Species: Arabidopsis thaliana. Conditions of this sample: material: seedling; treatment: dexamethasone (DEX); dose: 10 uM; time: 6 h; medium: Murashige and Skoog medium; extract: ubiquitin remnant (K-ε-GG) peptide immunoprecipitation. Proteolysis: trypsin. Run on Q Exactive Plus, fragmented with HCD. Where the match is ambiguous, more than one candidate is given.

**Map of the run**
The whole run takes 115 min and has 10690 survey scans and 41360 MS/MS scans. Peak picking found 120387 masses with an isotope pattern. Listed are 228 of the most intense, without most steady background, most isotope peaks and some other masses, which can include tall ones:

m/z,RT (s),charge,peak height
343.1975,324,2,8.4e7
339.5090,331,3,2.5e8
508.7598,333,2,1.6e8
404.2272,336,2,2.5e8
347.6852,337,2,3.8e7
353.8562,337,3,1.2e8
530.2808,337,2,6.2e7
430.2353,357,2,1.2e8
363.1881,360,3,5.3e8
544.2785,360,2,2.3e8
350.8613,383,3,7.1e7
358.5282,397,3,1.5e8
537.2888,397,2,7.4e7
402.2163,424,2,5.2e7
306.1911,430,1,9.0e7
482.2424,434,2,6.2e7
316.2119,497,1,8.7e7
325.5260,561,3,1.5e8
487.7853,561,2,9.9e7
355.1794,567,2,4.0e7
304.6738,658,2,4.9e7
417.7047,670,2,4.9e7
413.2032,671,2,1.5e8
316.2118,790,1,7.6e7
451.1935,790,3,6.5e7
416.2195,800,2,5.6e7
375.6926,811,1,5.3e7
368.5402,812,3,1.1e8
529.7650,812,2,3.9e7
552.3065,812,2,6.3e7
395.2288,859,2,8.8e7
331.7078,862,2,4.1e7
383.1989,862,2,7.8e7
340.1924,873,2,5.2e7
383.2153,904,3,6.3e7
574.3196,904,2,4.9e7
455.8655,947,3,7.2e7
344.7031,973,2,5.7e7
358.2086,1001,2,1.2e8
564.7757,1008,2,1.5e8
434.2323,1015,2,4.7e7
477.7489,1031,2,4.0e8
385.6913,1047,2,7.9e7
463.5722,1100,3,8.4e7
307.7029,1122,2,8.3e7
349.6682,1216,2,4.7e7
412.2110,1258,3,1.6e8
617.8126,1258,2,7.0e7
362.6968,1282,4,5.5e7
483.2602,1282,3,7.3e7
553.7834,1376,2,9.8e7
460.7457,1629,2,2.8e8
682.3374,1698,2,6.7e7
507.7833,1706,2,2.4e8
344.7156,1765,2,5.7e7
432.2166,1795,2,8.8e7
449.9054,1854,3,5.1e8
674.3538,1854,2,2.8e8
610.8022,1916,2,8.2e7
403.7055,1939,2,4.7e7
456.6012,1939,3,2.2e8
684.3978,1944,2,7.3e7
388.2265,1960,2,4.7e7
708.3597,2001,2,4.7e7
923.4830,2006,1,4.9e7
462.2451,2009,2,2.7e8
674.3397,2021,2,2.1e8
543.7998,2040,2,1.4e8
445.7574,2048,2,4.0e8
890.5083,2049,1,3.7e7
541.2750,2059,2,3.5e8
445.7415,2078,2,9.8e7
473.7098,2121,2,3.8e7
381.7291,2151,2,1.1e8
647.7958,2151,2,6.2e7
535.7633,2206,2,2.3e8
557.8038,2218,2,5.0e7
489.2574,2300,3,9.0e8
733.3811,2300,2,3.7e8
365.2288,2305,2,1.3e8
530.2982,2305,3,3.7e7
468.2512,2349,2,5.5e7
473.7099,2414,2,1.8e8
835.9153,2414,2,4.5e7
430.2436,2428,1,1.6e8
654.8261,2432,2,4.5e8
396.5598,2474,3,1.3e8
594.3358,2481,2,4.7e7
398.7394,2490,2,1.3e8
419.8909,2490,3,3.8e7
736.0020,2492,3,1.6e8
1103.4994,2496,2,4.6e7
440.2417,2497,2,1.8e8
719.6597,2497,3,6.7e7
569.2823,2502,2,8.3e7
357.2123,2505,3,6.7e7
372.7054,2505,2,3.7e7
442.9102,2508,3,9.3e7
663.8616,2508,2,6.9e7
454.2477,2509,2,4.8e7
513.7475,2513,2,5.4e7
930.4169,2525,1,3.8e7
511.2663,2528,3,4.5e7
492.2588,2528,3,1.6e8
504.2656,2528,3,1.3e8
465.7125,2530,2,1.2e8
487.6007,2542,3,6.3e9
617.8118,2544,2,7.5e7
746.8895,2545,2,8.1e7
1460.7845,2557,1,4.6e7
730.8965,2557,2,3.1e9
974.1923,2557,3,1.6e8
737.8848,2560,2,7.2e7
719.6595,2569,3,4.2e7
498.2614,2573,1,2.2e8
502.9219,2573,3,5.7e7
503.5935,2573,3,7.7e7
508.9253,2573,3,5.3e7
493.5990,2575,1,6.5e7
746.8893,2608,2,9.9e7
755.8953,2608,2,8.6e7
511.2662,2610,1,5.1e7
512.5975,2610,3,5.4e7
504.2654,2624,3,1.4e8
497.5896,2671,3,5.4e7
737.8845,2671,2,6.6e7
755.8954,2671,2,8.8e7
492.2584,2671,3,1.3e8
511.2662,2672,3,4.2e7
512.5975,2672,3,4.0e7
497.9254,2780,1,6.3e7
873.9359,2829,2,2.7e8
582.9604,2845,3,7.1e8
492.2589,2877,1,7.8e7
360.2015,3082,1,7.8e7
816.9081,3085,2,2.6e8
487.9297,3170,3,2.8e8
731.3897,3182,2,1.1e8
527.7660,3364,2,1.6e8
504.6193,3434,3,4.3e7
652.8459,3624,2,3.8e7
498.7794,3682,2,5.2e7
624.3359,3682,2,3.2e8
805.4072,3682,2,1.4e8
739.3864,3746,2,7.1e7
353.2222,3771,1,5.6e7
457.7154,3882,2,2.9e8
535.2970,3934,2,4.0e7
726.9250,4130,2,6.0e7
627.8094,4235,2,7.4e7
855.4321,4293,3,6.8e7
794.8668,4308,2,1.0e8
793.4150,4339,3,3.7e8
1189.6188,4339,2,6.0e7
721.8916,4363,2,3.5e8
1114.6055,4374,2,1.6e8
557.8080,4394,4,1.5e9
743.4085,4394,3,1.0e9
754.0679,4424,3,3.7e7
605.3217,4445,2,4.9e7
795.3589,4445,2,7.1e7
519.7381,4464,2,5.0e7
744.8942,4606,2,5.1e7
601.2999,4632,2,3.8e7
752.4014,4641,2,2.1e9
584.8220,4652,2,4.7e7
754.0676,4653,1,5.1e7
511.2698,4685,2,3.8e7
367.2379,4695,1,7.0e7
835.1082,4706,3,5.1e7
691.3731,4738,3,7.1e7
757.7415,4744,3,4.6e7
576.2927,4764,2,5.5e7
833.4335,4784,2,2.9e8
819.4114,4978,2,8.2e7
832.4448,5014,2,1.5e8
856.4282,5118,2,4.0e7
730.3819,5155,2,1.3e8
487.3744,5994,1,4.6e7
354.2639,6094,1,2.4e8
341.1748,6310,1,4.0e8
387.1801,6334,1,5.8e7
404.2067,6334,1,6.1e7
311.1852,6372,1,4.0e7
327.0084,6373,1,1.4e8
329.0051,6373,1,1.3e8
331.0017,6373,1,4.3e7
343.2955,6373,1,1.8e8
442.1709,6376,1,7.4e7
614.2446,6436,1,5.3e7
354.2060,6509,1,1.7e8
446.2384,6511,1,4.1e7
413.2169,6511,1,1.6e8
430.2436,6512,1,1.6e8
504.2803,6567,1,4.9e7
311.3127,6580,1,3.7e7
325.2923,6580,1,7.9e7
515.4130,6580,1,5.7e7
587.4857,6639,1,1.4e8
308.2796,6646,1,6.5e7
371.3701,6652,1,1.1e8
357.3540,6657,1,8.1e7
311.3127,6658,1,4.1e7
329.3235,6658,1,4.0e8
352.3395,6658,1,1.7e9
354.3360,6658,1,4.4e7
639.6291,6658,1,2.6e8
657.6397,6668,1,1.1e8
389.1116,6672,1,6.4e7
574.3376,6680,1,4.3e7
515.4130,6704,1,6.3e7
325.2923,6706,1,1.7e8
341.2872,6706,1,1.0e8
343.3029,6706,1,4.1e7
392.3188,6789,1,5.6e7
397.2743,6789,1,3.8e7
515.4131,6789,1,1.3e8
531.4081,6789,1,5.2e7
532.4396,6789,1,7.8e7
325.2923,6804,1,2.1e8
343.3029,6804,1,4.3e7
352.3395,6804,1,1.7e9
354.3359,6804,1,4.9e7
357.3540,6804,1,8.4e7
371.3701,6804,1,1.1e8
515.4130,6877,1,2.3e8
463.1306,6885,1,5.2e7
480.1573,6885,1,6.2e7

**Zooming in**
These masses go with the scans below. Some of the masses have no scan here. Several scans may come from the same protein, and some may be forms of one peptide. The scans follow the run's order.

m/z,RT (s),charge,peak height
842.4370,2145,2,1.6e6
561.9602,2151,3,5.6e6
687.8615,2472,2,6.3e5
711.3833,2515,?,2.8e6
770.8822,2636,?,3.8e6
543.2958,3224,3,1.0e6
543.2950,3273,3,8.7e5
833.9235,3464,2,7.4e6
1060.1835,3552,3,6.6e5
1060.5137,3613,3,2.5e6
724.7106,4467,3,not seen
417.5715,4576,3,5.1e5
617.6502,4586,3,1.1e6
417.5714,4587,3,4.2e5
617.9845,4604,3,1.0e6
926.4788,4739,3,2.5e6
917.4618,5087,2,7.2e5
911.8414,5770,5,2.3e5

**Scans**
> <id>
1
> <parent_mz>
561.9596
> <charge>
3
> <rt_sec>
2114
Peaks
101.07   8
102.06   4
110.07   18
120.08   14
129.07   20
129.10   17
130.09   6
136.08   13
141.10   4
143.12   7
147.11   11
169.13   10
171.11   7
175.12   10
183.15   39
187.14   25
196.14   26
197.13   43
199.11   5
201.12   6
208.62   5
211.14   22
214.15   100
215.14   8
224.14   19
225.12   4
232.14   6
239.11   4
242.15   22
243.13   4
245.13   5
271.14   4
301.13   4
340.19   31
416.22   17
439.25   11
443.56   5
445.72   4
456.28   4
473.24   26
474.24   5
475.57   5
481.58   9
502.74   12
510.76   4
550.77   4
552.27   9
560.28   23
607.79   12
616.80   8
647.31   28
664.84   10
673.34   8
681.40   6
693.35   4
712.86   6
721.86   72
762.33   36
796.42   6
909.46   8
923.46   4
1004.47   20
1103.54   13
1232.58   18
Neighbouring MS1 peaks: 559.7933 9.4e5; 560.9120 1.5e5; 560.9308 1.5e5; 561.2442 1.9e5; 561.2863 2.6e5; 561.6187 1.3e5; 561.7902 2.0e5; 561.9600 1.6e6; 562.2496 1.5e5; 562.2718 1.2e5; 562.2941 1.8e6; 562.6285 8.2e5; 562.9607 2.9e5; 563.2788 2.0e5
Ions assigned: y(1) = 175.12, y(2) = 232.14, y(4) = 416.22, y(4)²⁺ = 208.62, y(5) = 473.24, y(6) = 560.28, y(7) = 647.31, y(8) = 762.33, y(9) = 1004.47, y(9)²⁺ = 502.74, y(10) = 1103.54, y(10)²⁺ = 552.27, y(11) = 1232.58, y(11)²⁺ = 616.80, y(12)²⁺ = 673.34, y(13)²⁺ = 721.86, y(13)³⁺ = 481.58, b(2) = 242.15, y(11)-H2O²⁺ = 607.79, y(13)-H2O²⁺ = 712.86, b(2)-H2O = 224.14, b(2)-NH3 = 225.12, a(1) = 101.07, a(2) = 214.15, IP-CO internal = 183.15, IP internal = 211.14, IE-CO internal = 215.14, IE internal = 243.13, PIE internal = 340.19, PIEV internal = 439.25, PIEVK(+114.04)D internal = 796.42, immonium E = 102.06
ID: QIPIEVK(+114.04)DSSGPSGR
Est. probability: 99%
Alternative assignments: n/a
Protein: Plant UBX domain-containing protein 8 (PUX8, F4JPR7)

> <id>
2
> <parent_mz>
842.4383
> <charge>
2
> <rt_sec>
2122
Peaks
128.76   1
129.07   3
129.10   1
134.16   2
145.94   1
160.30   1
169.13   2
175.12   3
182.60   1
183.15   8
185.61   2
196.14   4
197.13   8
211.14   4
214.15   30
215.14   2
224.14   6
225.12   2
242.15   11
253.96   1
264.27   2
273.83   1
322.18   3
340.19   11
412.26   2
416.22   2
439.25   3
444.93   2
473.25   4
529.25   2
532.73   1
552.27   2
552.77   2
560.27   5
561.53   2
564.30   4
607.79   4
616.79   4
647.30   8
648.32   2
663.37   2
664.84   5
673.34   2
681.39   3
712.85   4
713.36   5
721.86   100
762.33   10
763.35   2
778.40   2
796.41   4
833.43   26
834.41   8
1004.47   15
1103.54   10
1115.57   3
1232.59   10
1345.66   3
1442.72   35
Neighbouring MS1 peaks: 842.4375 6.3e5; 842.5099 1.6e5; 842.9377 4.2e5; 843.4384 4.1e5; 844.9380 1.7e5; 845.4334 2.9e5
The same neutral mass as scan 1, at another charge and at about the same time. The peaks in common include scan 1's y(8), y(9), y(10), y(10)²⁺, y(11), y(11)²⁺, y(12)²⁺ and y(13)²⁺.
Ions assigned: y(1) = 175.12, y(4) = 416.22, y(5) = 473.25, y(6) = 560.27, y(7) = 647.30, y(8) = 762.33, y(9) = 1004.47, y(10) = 1103.54, y(10)²⁺ = 552.27, y(11) = 1232.59, y(11)²⁺ = 616.79, y(12) = 1345.66, y(12)²⁺ = 673.34, y(13) = 1442.72, y(13)²⁺ = 721.86, y(14)²⁺ = 778.40, b(2) = 242.15, y(11)-H2O²⁺ = 607.79, y(13)-H2O²⁺ = 712.85, y(13)-NH3²⁺ = 713.36, b(2)-H2O = 224.14, b(2)-NH3 = 225.12, b(3)-NH3 = 322.18, b(5)-NH3 = 564.30, b(6)-NH3 = 663.37, a(2) = 214.15, precursor-H2O²⁺ = 833.43, IP-CO internal = 183.15, IP internal = 211.14, PIE internal = 340.19, PIEV internal = 439.25, PIEVK(+114.04) internal = 681.39, PIEVK(+114.04)D internal = 796.41
ID: QIPIEVK(+114.04)DSSGPSGR
Est. probability: 99%
Alternative assignments: n/a
Protein: Plant UBX domain-containing protein 8 (PUX8, F4JPR7)

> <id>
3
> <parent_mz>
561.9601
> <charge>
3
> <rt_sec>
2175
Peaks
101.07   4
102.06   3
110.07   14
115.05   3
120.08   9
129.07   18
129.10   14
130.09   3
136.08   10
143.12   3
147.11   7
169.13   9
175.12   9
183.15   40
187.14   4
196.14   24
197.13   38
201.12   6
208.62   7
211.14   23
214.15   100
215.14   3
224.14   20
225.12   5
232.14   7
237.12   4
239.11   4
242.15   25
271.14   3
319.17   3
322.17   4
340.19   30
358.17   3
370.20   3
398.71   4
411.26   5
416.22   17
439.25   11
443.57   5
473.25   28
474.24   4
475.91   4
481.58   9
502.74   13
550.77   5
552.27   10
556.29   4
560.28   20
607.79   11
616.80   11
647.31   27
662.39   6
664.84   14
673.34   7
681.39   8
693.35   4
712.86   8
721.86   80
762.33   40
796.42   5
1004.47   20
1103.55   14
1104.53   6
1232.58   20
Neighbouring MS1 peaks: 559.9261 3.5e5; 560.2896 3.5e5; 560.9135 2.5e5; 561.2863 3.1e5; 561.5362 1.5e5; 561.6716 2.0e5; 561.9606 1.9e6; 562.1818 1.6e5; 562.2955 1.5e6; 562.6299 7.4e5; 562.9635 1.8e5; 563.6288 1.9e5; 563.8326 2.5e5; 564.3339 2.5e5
Same precursor as scan 1. The peaks in common include scan 1's y(9)²⁺, y(10), y(10)²⁺, y(11), y(11)²⁺, y(12)²⁺, y(13)²⁺ and y(13)³⁺.
Ions assigned: y(1) = 175.12, y(2) = 232.14, y(3) = 319.17, y(4) = 416.22, y(4)²⁺ = 208.62, y(5) = 473.25, y(5)²⁺ = 237.12, y(6) = 560.28, y(7) = 647.31, y(8) = 762.33, y(9) = 1004.47, y(9)²⁺ = 502.74, y(10) = 1103.55, y(10)²⁺ = 552.27, y(11) = 1232.58, y(11)²⁺ = 616.80, y(12)²⁺ = 673.34, y(13)²⁺ = 721.86, y(13)³⁺ = 481.58, b(2) = 242.15, y(11)-H2O²⁺ = 607.79, y(13)-H2O²⁺ = 712.86, b(2)-H2O = 224.14, b(2)-NH3 = 225.12, b(3)-NH3 = 322.17, b(6)-H2O = 662.39, a(1) = 101.07, a(2) = 214.15, IP-CO internal = 183.15, IP internal = 211.14, PIE internal = 340.19, K(+114.04)D internal = 358.17, PIEV internal = 439.25, PIEVK(+114.04) internal = 681.39, PIEVK(+114.04)D internal = 796.42, immonium E = 102.06
ID: QIPIEVK(+114.04)DSSGPSGR
Est. probability: 99%
Alternative assignments: n/a
Protein: Plant UBX domain-containing protein 8 (PUX8, F4JPR7)

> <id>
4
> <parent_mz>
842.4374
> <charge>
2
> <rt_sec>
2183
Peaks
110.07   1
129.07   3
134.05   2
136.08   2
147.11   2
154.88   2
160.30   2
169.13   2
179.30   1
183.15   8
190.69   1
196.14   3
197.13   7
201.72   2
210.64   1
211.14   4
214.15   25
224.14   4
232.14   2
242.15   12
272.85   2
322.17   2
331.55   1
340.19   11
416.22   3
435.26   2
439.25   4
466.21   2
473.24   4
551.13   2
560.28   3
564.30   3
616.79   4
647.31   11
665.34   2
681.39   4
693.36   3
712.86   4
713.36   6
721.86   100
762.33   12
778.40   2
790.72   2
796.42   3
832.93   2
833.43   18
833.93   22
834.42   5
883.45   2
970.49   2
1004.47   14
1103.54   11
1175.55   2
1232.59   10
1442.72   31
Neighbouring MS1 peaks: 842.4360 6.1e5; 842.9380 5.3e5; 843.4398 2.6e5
The same neutral mass as scan 3, at another charge and at about the same time. The peaks in common include that scan's y(6), y(7), y(8), y(9), y(10), y(11), y(11)²⁺ and y(13)²⁺.
Ions assigned: y(2) = 232.14, y(4) = 416.22, y(5) = 473.24, y(6) = 560.28, y(7) = 647.31, y(8) = 762.33, y(9) = 1004.47, y(10) = 1103.54, y(11) = 1232.59, y(11)²⁺ = 616.79, y(13) = 1442.72, y(13)²⁺ = 721.86, y(14)²⁺ = 778.40, b(2) = 242.15, y(13)-H2O²⁺ = 712.86, b(2)-H2O = 224.14, b(3)-NH3 = 322.17, b(5)-NH3 = 564.30, a(2) = 214.15, precursor-H2O²⁺ = 833.43, IP-CO internal = 183.15, IP internal = 211.14, PIE internal = 340.19, PIEV internal = 439.25, PIEVK(+114.04) internal = 681.39, PIEVK(+114.04)D internal = 796.42, y(13)-H2O²⁺ M+1 = 713.36, precursor-H2O²⁺ M+1 = 833.93
ID: QIPIEVK(+114.04)DSSGPSGR
Est. probability: 99%
Alternative assignments: n/a
Protein: Plant UBX domain-containing protein 8 (PUX8, F4JPR7)

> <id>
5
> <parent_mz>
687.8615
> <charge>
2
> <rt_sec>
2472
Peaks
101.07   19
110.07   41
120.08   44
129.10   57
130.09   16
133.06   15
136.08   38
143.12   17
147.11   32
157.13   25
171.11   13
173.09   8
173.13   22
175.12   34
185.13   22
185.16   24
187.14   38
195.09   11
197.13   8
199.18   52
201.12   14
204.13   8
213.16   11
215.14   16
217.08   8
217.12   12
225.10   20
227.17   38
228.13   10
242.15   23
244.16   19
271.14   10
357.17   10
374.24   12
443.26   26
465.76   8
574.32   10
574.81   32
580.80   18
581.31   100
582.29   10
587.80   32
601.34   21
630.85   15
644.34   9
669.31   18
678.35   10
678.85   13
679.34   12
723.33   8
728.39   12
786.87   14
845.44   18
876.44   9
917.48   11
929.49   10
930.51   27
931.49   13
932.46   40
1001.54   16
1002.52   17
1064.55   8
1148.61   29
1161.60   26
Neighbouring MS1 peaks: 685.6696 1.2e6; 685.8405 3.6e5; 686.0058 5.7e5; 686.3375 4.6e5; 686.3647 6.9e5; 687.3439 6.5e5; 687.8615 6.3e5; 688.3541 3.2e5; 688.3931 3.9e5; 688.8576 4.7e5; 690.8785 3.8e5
Ions assigned: y(1) = 175.12, y(7) = 845.44, y(8) = 932.46, y(9)²⁺ = 587.80, y(10)²⁺ = 644.34, b(2) = 201.12, b(3) = 443.26, b(6)-NH3²⁺ = 357.17, a(2) = 173.13, precursor-H2O²⁺ = 678.85
ID: SLK(+114.04)SAEEEVLR
Est. probability: 99%
Alternative assignments: n/a
Protein: Plant UBX domain-containing protein 8 (PUX8, F4JPR7)

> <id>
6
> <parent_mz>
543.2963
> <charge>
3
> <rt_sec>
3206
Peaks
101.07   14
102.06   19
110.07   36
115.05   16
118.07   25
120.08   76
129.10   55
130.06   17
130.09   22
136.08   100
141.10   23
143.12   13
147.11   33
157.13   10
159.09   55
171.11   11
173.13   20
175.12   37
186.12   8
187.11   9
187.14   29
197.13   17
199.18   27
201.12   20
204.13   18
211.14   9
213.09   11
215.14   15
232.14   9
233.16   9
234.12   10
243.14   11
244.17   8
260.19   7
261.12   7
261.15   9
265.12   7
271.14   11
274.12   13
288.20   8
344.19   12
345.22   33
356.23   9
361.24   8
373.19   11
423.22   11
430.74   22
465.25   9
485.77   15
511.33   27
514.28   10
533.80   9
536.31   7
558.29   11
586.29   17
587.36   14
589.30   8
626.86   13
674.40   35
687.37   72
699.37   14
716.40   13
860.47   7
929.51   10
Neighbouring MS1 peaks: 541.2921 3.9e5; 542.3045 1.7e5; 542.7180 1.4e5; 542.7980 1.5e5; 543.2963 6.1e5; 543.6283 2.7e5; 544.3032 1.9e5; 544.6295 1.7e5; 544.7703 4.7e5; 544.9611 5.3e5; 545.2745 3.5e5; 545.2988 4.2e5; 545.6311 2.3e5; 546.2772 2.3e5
Ions assigned: y(1) = 147.11, y(2) = 260.19, y(3) = 361.24, y(6) = 687.37, y(6)²⁺ = 344.19, y(7) = 929.51, y(7)²⁺ = 465.25, y(10)²⁺ = 626.86, b(2) = 261.12, b(5) = 586.29, b(6) = 699.37, y(1)-H2O = 129.10, y(1)-NH3 = 130.09, a(5) = 558.29, PDPL internal = 423.22, PDPLI internal = 536.31, immonium Y = 136.08
ID: YPDPLIK(+114.04)PNDTIK
Est. probability: 99%
Alternative assignments: n/a
Protein: Small ribosomal subunit protein eS4z (RPS4A, Q93VH9) (or a close relative)

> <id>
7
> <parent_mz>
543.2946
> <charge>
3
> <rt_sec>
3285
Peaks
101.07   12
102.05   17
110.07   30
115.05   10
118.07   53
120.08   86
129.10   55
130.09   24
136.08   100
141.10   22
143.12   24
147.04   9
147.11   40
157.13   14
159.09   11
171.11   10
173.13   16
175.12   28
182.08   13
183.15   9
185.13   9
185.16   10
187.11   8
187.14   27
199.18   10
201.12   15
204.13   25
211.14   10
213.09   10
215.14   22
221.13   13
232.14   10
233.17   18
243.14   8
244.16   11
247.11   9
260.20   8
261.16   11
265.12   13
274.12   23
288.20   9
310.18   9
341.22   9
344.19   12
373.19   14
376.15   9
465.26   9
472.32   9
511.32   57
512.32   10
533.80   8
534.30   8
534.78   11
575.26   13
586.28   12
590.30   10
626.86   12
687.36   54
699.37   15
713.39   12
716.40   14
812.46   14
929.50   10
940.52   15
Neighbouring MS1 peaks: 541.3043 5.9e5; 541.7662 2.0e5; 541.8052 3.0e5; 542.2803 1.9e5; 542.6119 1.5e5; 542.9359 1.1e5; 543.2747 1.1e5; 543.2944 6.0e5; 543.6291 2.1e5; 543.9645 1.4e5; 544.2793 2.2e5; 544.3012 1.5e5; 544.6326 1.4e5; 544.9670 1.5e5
The same precursor as scan 6. Shared peaks include that scan's b(6), y(1), y(2), y(6), y(6)²⁺, y(7), y(7)²⁺ and y(10)²⁺.
Ions assigned: y(1) = 147.11, y(2) = 260.20, y(6) = 687.36, y(6)²⁺ = 344.19, y(7) = 929.50, y(7)²⁺ = 465.26, y(10)²⁺ = 626.86, b(3) = 376.15, b(5) = 586.28, b(6) = 699.37, y(1)-H2O = 129.10, y(1)-NH3 = 130.09, immonium Y = 136.08
ID: YPDPLIK(+114.04)PNDTIK
Est. probability: 99%
Alternative assignments: n/a
Protein: Small ribosomal subunit protein eS4z (RPS4A, Q93VH9) (or a close relative)

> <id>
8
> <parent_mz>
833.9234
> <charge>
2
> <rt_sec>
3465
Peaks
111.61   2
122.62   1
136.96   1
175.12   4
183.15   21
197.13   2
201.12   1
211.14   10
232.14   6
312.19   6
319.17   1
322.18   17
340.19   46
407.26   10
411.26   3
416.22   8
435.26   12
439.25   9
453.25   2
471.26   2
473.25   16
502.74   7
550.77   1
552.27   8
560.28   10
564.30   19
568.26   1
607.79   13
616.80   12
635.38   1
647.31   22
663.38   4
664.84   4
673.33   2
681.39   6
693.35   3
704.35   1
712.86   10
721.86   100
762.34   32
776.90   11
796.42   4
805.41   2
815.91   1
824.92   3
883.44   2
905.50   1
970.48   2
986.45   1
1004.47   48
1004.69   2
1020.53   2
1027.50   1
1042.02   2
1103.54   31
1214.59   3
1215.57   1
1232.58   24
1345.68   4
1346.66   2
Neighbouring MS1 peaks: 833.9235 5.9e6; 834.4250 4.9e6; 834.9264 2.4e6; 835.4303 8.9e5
Against scan 1, the neutral mass is about 17.02 Da lighter. Shared peaks include that scan's y(9), y(9)²⁺, y(10), y(10)²⁺, y(11), y(11)²⁺, y(12)²⁺ and y(13)²⁺.
Ions assigned: y(1) = 175.12, y(2) = 232.14, y(3) = 319.17, y(4) = 416.22, y(5) = 473.25, y(6) = 560.28, y(7) = 647.31, y(8) = 762.34, y(9) = 1004.47, y(9)²⁺ = 502.74, y(10) = 1103.54, y(10)²⁺ = 552.27, y(11) = 1232.58, y(11)²⁺ = 616.80, y(12)²⁺ = 673.33, y(13)²⁺ = 721.86, b(3) = 322.18, b(4) = 435.26, b(5) = 564.30, b(6) = 663.38, b(7) = 905.50, b(8) = 1020.53, y(11)-H2O²⁺ = 607.79, y(13)-H2O²⁺ = 712.86, a(2) = 197.13, a(4) = 407.26, precursor-H2O²⁺ = 824.92, IP-CO internal = 183.15, IP internal = 211.14, PIE internal = 340.19, PIEV internal = 439.25, EVK(+114.04)-H2O internal = 453.25, EVK(+114.04) internal = 471.26, PIEVK(+114.04) internal = 681.39, PIEVK(+114.04)D internal = 796.42
ID: (-17.03)-QIPIEVK(+114.04)DSSGPSGR
Est. probability: 99%
Alternative assignments: n/a
Protein: Plant UBX domain-containing protein 8 (PUX8, F4JPR7)

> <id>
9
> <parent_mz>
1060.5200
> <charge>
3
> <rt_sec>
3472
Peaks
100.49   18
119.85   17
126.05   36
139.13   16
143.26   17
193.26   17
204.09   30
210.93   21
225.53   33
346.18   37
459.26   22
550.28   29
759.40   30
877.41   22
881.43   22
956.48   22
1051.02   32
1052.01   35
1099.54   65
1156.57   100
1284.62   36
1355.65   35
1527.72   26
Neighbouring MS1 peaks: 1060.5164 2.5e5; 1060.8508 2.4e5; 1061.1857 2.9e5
Ions assigned: y(3) = 346.18, y(4) = 459.26, y(7) = 759.40, y(10) = 1099.54, y(10)²⁺ = 550.28, y(11) = 1156.57, y(12) = 1284.62, y(13) = 1355.65, y(15) = 1527.72
ID: SQGYK(+114.04)ASTSEIGASAVTAAQGPQDTQALNGR at M+1
Est. probability: 60%
Alternative assignments: n/a
Protein: Plant UBX domain-containing protein 8 (PUX8, F4JPR7), if the peptide is right

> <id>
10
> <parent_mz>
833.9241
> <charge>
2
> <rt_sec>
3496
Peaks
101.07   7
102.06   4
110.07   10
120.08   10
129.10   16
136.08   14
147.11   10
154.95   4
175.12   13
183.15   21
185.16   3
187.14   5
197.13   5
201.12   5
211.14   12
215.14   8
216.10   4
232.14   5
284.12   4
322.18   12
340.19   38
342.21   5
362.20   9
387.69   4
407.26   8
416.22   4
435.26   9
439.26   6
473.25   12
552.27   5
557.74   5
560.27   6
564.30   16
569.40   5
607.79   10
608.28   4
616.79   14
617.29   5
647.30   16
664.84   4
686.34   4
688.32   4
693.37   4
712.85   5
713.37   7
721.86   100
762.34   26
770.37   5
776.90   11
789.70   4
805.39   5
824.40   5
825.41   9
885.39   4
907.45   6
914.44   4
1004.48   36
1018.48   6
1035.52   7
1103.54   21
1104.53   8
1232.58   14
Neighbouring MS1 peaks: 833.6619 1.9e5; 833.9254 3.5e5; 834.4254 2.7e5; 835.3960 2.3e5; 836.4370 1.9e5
Same precursor as scan 8. Shared peaks include scan 8's y(7), y(8), y(9), y(10), y(10)²⁺, y(11), y(11)²⁺ and y(13)²⁺.
Ions assigned: y(1) = 175.12, y(2) = 232.14, y(4) = 416.22, y(5) = 473.25, y(6) = 560.27, y(7) = 647.30, y(8) = 762.34, y(9) = 1004.48, y(10) = 1103.54, y(10)²⁺ = 552.27, y(11) = 1232.58, y(11)²⁺ = 616.79, y(13)²⁺ = 721.86, b(3) = 322.18, b(4) = 435.26, b(5) = 564.30, y(11)-H2O²⁺ = 607.79, y(11)-NH3²⁺ = 608.28, y(13)-H2O²⁺ = 712.85, y(13)-NH3²⁺ = 713.37, a(2) = 197.13, a(4) = 407.26, precursor-NH3²⁺ = 825.41, IP-CO internal = 183.15, IP internal = 211.14, PIE internal = 340.19, VK(+114.04) internal = 342.21, PIEV internal = 439.26, immonium Q = 101.07, immonium E = 102.06
ID: (-17.03)-QIPIEVK(+114.04)DSSGPSGR
Est. probability: 99%
Alternative assignments: n/a
Protein: Plant UBX domain-containing protein 8 (PUX8, F4JPR7)

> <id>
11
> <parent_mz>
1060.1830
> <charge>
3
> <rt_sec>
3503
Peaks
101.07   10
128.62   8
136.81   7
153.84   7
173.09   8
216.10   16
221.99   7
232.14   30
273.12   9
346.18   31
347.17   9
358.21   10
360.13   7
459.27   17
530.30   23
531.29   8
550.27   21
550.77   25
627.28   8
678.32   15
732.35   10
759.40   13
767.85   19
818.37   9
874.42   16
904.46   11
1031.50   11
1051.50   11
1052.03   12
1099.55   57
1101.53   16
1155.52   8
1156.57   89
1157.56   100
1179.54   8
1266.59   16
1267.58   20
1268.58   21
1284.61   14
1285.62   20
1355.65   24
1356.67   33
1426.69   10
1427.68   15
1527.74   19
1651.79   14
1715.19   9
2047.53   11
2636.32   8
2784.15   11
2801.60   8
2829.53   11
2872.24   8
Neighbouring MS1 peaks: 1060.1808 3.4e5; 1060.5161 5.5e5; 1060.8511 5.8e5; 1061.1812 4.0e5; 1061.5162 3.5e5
Ions assigned: y(2) = 232.14, y(3) = 346.18, y(4) = 459.27, y(5) = 530.30, y(7) = 759.40, y(8) = 874.42, y(10) = 1099.55, y(10)²⁺ = 550.27, y(11) = 1156.57, y(12) = 1284.61, y(13) = 1355.65, y(14) = 1426.69, y(15) = 1527.74, b(2) = 216.10, b(3) = 273.12, b(5) = 678.32, b(11) = 1266.59, b(16) = 1651.79, y(12)-NH3 = 1267.58, b(7)-H2O = 818.37, b(14)-H2O²⁺ = 732.35, b(15)-H2O²⁺ = 767.85, b(21)-H2O²⁺ = 1031.50, TA internal = 173.09, immonium Q = 101.07, y(10)²⁺ M+1 = 550.77, y(11) M+1 = 1157.56, y(12)-NH3 M+1 = 1268.58, y(12) M+1 = 1285.62, y(14) M+1 = 1427.68
ID: SQGYK(+114.04)ASTSEIGASAVTAAQGPQDTQALNGR
Est. probability: 99%
Alternative assignments: n/a
Protein: Plant UBX domain-containing protein 8 (PUX8, F4JPR7)

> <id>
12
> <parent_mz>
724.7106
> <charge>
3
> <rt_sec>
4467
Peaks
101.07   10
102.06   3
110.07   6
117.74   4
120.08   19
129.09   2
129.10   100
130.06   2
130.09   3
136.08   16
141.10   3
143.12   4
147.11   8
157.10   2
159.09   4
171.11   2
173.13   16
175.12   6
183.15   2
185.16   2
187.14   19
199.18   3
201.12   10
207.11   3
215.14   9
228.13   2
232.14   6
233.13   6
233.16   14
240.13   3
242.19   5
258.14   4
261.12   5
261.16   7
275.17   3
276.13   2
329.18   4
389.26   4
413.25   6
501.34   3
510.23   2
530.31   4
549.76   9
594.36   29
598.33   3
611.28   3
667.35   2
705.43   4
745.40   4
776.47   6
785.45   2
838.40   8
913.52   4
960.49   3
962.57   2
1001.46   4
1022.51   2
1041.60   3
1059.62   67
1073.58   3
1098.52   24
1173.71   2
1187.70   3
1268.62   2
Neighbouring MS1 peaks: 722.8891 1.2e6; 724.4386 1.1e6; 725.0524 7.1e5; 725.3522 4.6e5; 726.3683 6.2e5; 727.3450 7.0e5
Ions assigned: y(1) = 175.12, y(2) = 232.14, y(4) = 510.23, y(5) = 611.28, y(7) = 838.40, y(8) = 1001.46, y(9) = 1098.52, y(9)²⁺ = 549.76, y(11) = 1268.62, b(2) = 201.12, b(3) = 329.18, b(8) = 960.49, b(9) = 1073.58, b(11)²⁺ = 667.35, a(2) = 173.13, K(+114.04)GI internal = 413.25, immonium Q = 101.07, immonium F = 120.08, immonium Y = 136.08
ID: SIQFGQK(+114.04)GIPYLNTYDGR at M+1
Est. probability: 90%
Alternative assignments: n/a
Protein: Small ribosomal subunit protein eS4z (RPS4A, Q93VH9) (or a close relative)

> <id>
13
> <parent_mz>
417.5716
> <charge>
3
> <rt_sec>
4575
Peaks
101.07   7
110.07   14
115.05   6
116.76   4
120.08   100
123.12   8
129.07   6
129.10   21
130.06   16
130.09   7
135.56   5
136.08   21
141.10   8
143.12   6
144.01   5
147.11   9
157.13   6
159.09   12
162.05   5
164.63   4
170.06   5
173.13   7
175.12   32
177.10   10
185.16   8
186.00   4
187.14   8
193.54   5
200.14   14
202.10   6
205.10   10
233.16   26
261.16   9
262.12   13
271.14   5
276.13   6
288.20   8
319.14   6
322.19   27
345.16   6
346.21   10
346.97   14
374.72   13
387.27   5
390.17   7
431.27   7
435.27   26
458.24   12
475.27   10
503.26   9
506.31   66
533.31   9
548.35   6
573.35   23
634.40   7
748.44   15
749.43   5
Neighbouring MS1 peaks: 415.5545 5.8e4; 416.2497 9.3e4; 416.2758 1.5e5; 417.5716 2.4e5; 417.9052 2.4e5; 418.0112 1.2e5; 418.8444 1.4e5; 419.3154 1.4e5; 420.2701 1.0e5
Ions assigned: y(1) = 175.12, y(2) = 322.19, y(3) = 435.27, y(4) = 506.31, y(5) = 748.44, y(5)²⁺ = 374.72, y(6)²⁺ = 431.27, b(2) = 129.07, b(3) = 276.13, b(4) = 390.17, b(5) = 503.26, a(2) = 101.07, GF-CO internal = 177.10, GF internal = 205.10, LF-CO internal = 233.16, LF internal = 261.16, FN internal = 262.12, GFN internal = 319.14, immonium F = 120.08
ID: AGFNIK(+114.04)ALFR
Est. probability: 99%
Alternative assignments: n/a
Protein: Ras-related protein RABH1b (RABH1B, O80501)

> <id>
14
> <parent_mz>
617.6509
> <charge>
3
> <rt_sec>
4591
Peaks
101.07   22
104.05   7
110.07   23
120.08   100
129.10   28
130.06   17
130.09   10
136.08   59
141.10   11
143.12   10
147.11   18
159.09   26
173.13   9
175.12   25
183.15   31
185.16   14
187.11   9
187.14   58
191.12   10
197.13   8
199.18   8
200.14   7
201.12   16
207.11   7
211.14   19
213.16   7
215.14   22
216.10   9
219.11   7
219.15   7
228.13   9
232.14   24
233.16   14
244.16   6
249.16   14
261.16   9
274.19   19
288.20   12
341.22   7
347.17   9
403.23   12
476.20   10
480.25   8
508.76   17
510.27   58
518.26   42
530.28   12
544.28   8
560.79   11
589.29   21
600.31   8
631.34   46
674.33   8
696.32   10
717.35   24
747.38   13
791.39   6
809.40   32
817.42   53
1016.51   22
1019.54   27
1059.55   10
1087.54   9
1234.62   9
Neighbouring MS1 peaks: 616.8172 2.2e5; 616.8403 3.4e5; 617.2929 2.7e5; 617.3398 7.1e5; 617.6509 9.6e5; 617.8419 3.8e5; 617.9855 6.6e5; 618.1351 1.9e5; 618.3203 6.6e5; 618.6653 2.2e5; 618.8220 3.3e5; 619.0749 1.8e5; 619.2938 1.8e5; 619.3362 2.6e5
Ions assigned: y(1) = 175.12, y(2) = 274.19, y(3) = 403.23, y(4) = 518.26, y(5) = 631.34, y(6) = 817.42, y(7) = 1059.55, y(7)²⁺ = 530.28, b(2) = 216.10, b(8)-H2O = 1016.51, b(8)-H2O²⁺ = 508.76, a(1) = 101.07, immonium F = 120.08, immonium W = 159.09
ID: QSFLNTTK(+114.04)WIDEVR
Est. probability: 99%
Alternative assignments: n/a
Protein: Ras-related protein RABH1b (RABH1B, O80501)

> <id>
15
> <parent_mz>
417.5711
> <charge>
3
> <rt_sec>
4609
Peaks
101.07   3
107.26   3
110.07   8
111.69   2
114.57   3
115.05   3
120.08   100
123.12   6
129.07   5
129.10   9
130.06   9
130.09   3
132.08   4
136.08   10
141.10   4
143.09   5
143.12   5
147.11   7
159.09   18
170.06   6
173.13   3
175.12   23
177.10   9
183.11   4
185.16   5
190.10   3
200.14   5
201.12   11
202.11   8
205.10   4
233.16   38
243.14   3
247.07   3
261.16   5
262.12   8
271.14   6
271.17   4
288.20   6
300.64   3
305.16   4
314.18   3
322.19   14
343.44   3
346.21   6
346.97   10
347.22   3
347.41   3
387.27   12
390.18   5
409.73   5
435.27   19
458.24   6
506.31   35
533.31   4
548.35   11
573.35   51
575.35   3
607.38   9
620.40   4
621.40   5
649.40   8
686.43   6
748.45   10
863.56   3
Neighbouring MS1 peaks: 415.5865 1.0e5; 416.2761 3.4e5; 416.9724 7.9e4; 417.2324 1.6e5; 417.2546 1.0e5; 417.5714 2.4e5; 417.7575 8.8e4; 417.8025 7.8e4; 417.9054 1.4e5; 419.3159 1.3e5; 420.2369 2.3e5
Same precursor as scan 13. Recurring here: that scan's b(2), b(4), y(1), y(2), y(3), y(4) and y(5).
Ions assigned: y(1) = 175.12, y(2) = 322.19, y(3) = 435.27, y(4) = 506.31, y(5) = 748.45, b(2) = 129.07, b(4) = 390.18, y(2)-NH3 = 305.16, a(2) = 101.07, immonium F = 120.08
ID: AGFNIK(+114.04)ALFR
Est. probability: 99%
Alternative assignments: n/a
Protein: Ras-related protein RABH1b (RABH1B, O80501)

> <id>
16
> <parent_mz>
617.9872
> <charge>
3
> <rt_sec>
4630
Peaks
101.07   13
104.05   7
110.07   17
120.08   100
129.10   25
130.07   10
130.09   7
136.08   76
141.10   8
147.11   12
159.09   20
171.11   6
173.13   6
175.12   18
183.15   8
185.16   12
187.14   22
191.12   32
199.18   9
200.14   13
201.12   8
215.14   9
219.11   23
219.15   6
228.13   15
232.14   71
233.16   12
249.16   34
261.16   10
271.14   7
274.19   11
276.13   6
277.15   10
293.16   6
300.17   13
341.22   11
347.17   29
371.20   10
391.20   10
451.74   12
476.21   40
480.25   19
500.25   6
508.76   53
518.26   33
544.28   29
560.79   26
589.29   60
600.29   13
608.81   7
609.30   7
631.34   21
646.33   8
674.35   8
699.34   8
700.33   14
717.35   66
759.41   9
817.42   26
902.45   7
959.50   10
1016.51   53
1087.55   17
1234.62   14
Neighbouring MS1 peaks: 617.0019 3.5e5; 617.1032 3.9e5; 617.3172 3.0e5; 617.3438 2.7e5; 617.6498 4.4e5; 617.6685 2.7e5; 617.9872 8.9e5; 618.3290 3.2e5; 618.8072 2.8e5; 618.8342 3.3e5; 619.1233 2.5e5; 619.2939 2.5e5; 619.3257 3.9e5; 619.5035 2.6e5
Ions assigned: y(1) = 175.12, y(2) = 274.19, y(5) = 631.34, y(6) = 817.42, y(4)-H2O = 500.25, b(8)-H2O = 1016.51, b(8)-H2O²⁺ = 508.76, a(1) = 101.07, immonium F = 120.08, immonium W = 159.09
ID: QSFLNTTK(+114.04)WIDEVR at M+1
Est. probability: 70%
Alternative assignments: n/a
Protein: Ras-related protein RABH1b (RABH1B, O80501), if the peptide is right

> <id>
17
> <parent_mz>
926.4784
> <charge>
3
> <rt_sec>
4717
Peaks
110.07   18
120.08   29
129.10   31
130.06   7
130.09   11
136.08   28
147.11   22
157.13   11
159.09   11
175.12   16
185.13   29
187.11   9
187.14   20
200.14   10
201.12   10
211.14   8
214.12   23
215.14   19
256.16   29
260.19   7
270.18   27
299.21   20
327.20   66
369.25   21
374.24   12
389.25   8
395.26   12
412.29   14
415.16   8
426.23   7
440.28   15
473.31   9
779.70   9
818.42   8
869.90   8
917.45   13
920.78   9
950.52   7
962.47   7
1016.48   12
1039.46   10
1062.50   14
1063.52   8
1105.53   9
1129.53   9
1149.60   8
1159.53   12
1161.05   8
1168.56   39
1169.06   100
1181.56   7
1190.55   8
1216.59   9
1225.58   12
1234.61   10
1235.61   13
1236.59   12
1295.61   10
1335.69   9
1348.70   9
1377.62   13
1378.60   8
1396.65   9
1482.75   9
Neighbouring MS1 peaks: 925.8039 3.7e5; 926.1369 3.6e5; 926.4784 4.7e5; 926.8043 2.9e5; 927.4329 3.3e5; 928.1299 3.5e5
Ions assigned: y(1) = 147.11, y(2) = 260.19, y(3) = 374.24, y(4) = 473.31, y(7) = 818.42, y(9) = 1062.50, y(10) = 1190.55, y(20)²⁺ = 1168.56, b(2) = 185.13, b(3) = 256.16, b(4) = 327.20, b(5) = 440.28, y(1)-H2O = 129.10, y(1)-NH3 = 130.09, y(20)-H2O²⁺ = 1159.53, y(21)-NH3²⁺ = 1216.59, a(2) = 157.13, a(4) = 299.21, a(5) = 412.29, AAA internal = 214.12, PGME internal = 415.16, y(20)²⁺ M+1 = 1169.06
ID: IAAALPGMETLSSTK(+114.04)QEDMVDVNLK at M+2
Est. probability: 90%
Alternative assignments: n/a
Protein: Ras-related protein RABH1b (RABH1B, O80501) (or a close relative)

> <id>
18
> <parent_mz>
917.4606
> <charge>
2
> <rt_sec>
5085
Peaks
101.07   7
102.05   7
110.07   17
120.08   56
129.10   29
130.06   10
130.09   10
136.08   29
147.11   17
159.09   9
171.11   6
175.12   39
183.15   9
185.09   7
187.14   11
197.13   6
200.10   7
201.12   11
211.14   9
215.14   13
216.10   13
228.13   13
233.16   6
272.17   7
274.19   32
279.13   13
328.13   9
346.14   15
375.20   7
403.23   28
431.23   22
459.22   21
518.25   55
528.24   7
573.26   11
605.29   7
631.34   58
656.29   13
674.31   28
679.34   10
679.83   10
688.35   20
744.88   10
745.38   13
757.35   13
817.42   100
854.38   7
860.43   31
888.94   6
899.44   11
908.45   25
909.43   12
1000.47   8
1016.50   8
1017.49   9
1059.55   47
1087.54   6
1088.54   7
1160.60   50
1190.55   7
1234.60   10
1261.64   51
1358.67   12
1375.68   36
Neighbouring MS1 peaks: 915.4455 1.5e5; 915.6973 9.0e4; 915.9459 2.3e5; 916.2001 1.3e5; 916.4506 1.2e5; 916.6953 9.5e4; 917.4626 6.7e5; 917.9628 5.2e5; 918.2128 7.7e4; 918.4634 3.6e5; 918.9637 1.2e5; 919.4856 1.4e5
Compared with scan 14, the neutral mass is about 17.02 Da lighter. Recurring here: that scan's y(1), y(2), y(3), y(4), y(5), y(6) and y(7).
Ions assigned: y(1) = 175.12, y(2) = 274.19, y(3) = 403.23, y(4) = 518.25, y(5) = 631.34, y(6) = 817.42, y(7) = 1059.55, y(8) = 1160.60, y(9) = 1261.64, y(10) = 1375.68, y(10)²⁺ = 688.35, y(11)²⁺ = 744.88, b(3) = 346.14, b(4) = 459.22, b(5) = 573.26, b(6) = 674.31, b(8) = 1017.49, y(10)-NH3 = 1358.67, y(10)-H2O²⁺ = 679.34, y(10)-NH3²⁺ = 679.83, b(3)-H2O = 328.13, b(6)-H2O = 656.29, b(7)-H2O = 757.35, b(8)-NH3 = 1000.47, a(4) = 431.23, precursor-H2O²⁺ = 908.45, NT internal = 216.10, LN internal = 228.13, FLN internal = 375.20, immonium Q = 101.07, immonium E = 102.05, immonium F = 120.08, immonium W = 159.09, y(11)²⁺ M+1 = 745.38
ID: (-17.03)-QSFLNTTK(+114.04)WIDEVR
Est. probability: 99%
Alternative assignments: n/a
Protein: Ras-related protein RABH1b (RABH1B, O80501)

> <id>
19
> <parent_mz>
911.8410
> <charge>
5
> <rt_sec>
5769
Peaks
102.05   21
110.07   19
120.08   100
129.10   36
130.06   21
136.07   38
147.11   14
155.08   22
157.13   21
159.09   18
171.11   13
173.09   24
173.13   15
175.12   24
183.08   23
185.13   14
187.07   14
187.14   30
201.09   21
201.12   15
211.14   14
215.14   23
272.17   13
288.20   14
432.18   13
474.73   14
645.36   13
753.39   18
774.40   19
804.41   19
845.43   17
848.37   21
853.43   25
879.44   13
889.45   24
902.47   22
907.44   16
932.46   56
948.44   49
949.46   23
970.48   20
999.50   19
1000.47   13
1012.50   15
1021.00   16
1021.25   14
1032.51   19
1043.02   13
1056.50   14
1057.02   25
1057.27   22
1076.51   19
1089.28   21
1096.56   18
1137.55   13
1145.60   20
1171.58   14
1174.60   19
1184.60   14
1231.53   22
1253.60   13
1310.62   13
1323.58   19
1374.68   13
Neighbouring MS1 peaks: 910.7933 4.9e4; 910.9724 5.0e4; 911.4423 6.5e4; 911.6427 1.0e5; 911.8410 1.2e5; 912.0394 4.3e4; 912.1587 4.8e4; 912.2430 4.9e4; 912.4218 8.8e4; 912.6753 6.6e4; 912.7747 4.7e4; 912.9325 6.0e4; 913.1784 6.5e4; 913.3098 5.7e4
Ions assigned: y(1) = 175.12, y(2) = 288.20, y(5) = 645.36, y(6) = 774.40, y(7) = 845.43, y(8) = 932.46, y(9) = 1174.60, y(12)²⁺ = 753.39, y(14)²⁺ = 853.43, b(2) = 201.09, b(2)-H2O = 183.08, b(22)-H2O²⁺ = 1231.53, b(24)-H2O²⁺ = 1323.58, a(1) = 102.05, a(2) = 173.09, immonium H = 110.07
ID: EAEGSSNPLLEERPLHMEDDDDIAIAVTMSLK(+114.04)SAEEEVLR at M+2
Est. probability: 85%
Alternative assignments: EAEGSSN(+0.98)PLLEERPLHMEDDDDIAIAVTMSLK(+114.04)SAEEEVLR at M+1 (5%)
Protein: Plant UBX domain-containing protein 8 (PUX8, F4JPR7)

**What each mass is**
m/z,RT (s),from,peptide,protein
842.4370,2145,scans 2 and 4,QIPIEVK(+114.04)DSSGPSGR,PUX8
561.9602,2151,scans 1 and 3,QIPIEVK(+114.04)DSSGPSGR,PUX8
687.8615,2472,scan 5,SLK(+114.04)SAEEEVLR,PUX8
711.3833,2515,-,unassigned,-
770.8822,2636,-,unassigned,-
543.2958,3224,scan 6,YPDPLIK(+114.04)PNDTIK,RPS4A (or a close relative)
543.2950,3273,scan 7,YPDPLIK(+114.04)PNDTIK,RPS4A (or a close relative)
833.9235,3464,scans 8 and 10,(-17.03)-QIPIEVK(+114.04)DSSGPSGR,PUX8
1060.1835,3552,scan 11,SQGYK(+114.04)ASTSEIGASAVTAAQGPQDTQALNGR,PUX8
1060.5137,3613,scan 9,SQGYK(+114.04)ASTSEIGASAVTAAQGPQDTQALNGR at M+1 (uncertain),"PUX8, if the peptide is right"
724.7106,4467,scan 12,SIQFGQK(+114.04)GIPYLNTYDGR at M+1,RPS4A (or a close relative)
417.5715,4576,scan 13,AGFNIK(+114.04)ALFR,RABH1B
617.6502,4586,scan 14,QSFLNTTK(+114.04)WIDEVR,RABH1B
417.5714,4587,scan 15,AGFNIK(+114.04)ALFR,RABH1B
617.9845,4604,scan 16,QSFLNTTK(+114.04)WIDEVR at M+1 (uncertain),"RABH1B, if the peptide is right"
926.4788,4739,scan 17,IAAALPGMETLSSTK(+114.04)QEDMVDVNLK at M+2,RABH1B (or a close relative)
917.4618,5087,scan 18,(-17.03)-QSFLNTTK(+114.04)WIDEVR,RABH1B
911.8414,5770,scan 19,EAEGSSNPLLEERPLHMEDDDDIAIAVTMSLK(+114.04)SAEEEVLR at M+2,PUX8

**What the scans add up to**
- Scans 1, 2, 3, 4, 5, 8, 10, 11 and 19: 4 peptides of Plant UBX domain-containing protein 8 (PUX8, F4JPR7). These scans cover residues 120-134 and 213-283 of its 564 residues. Scan 9 may belong here too.
- Scans 6, 7 and 12: 2 peptides of Small ribosomal subunit protein eS4z (RPS4A, Q93VH9). These scans cover residues 128-145 and 149-161 of its 261 residues. Each could also come from a close relative.
- Scans 13, 14, 15, 17 and 18: 3 peptides of Ras-related protein RABH1b (RABH1B, O80501). These scans cover residues 95-108, 155-164 and 166-190 of its 208 residues. 1 of the peptides could also come from a close relative. Scan 16 may belong here too.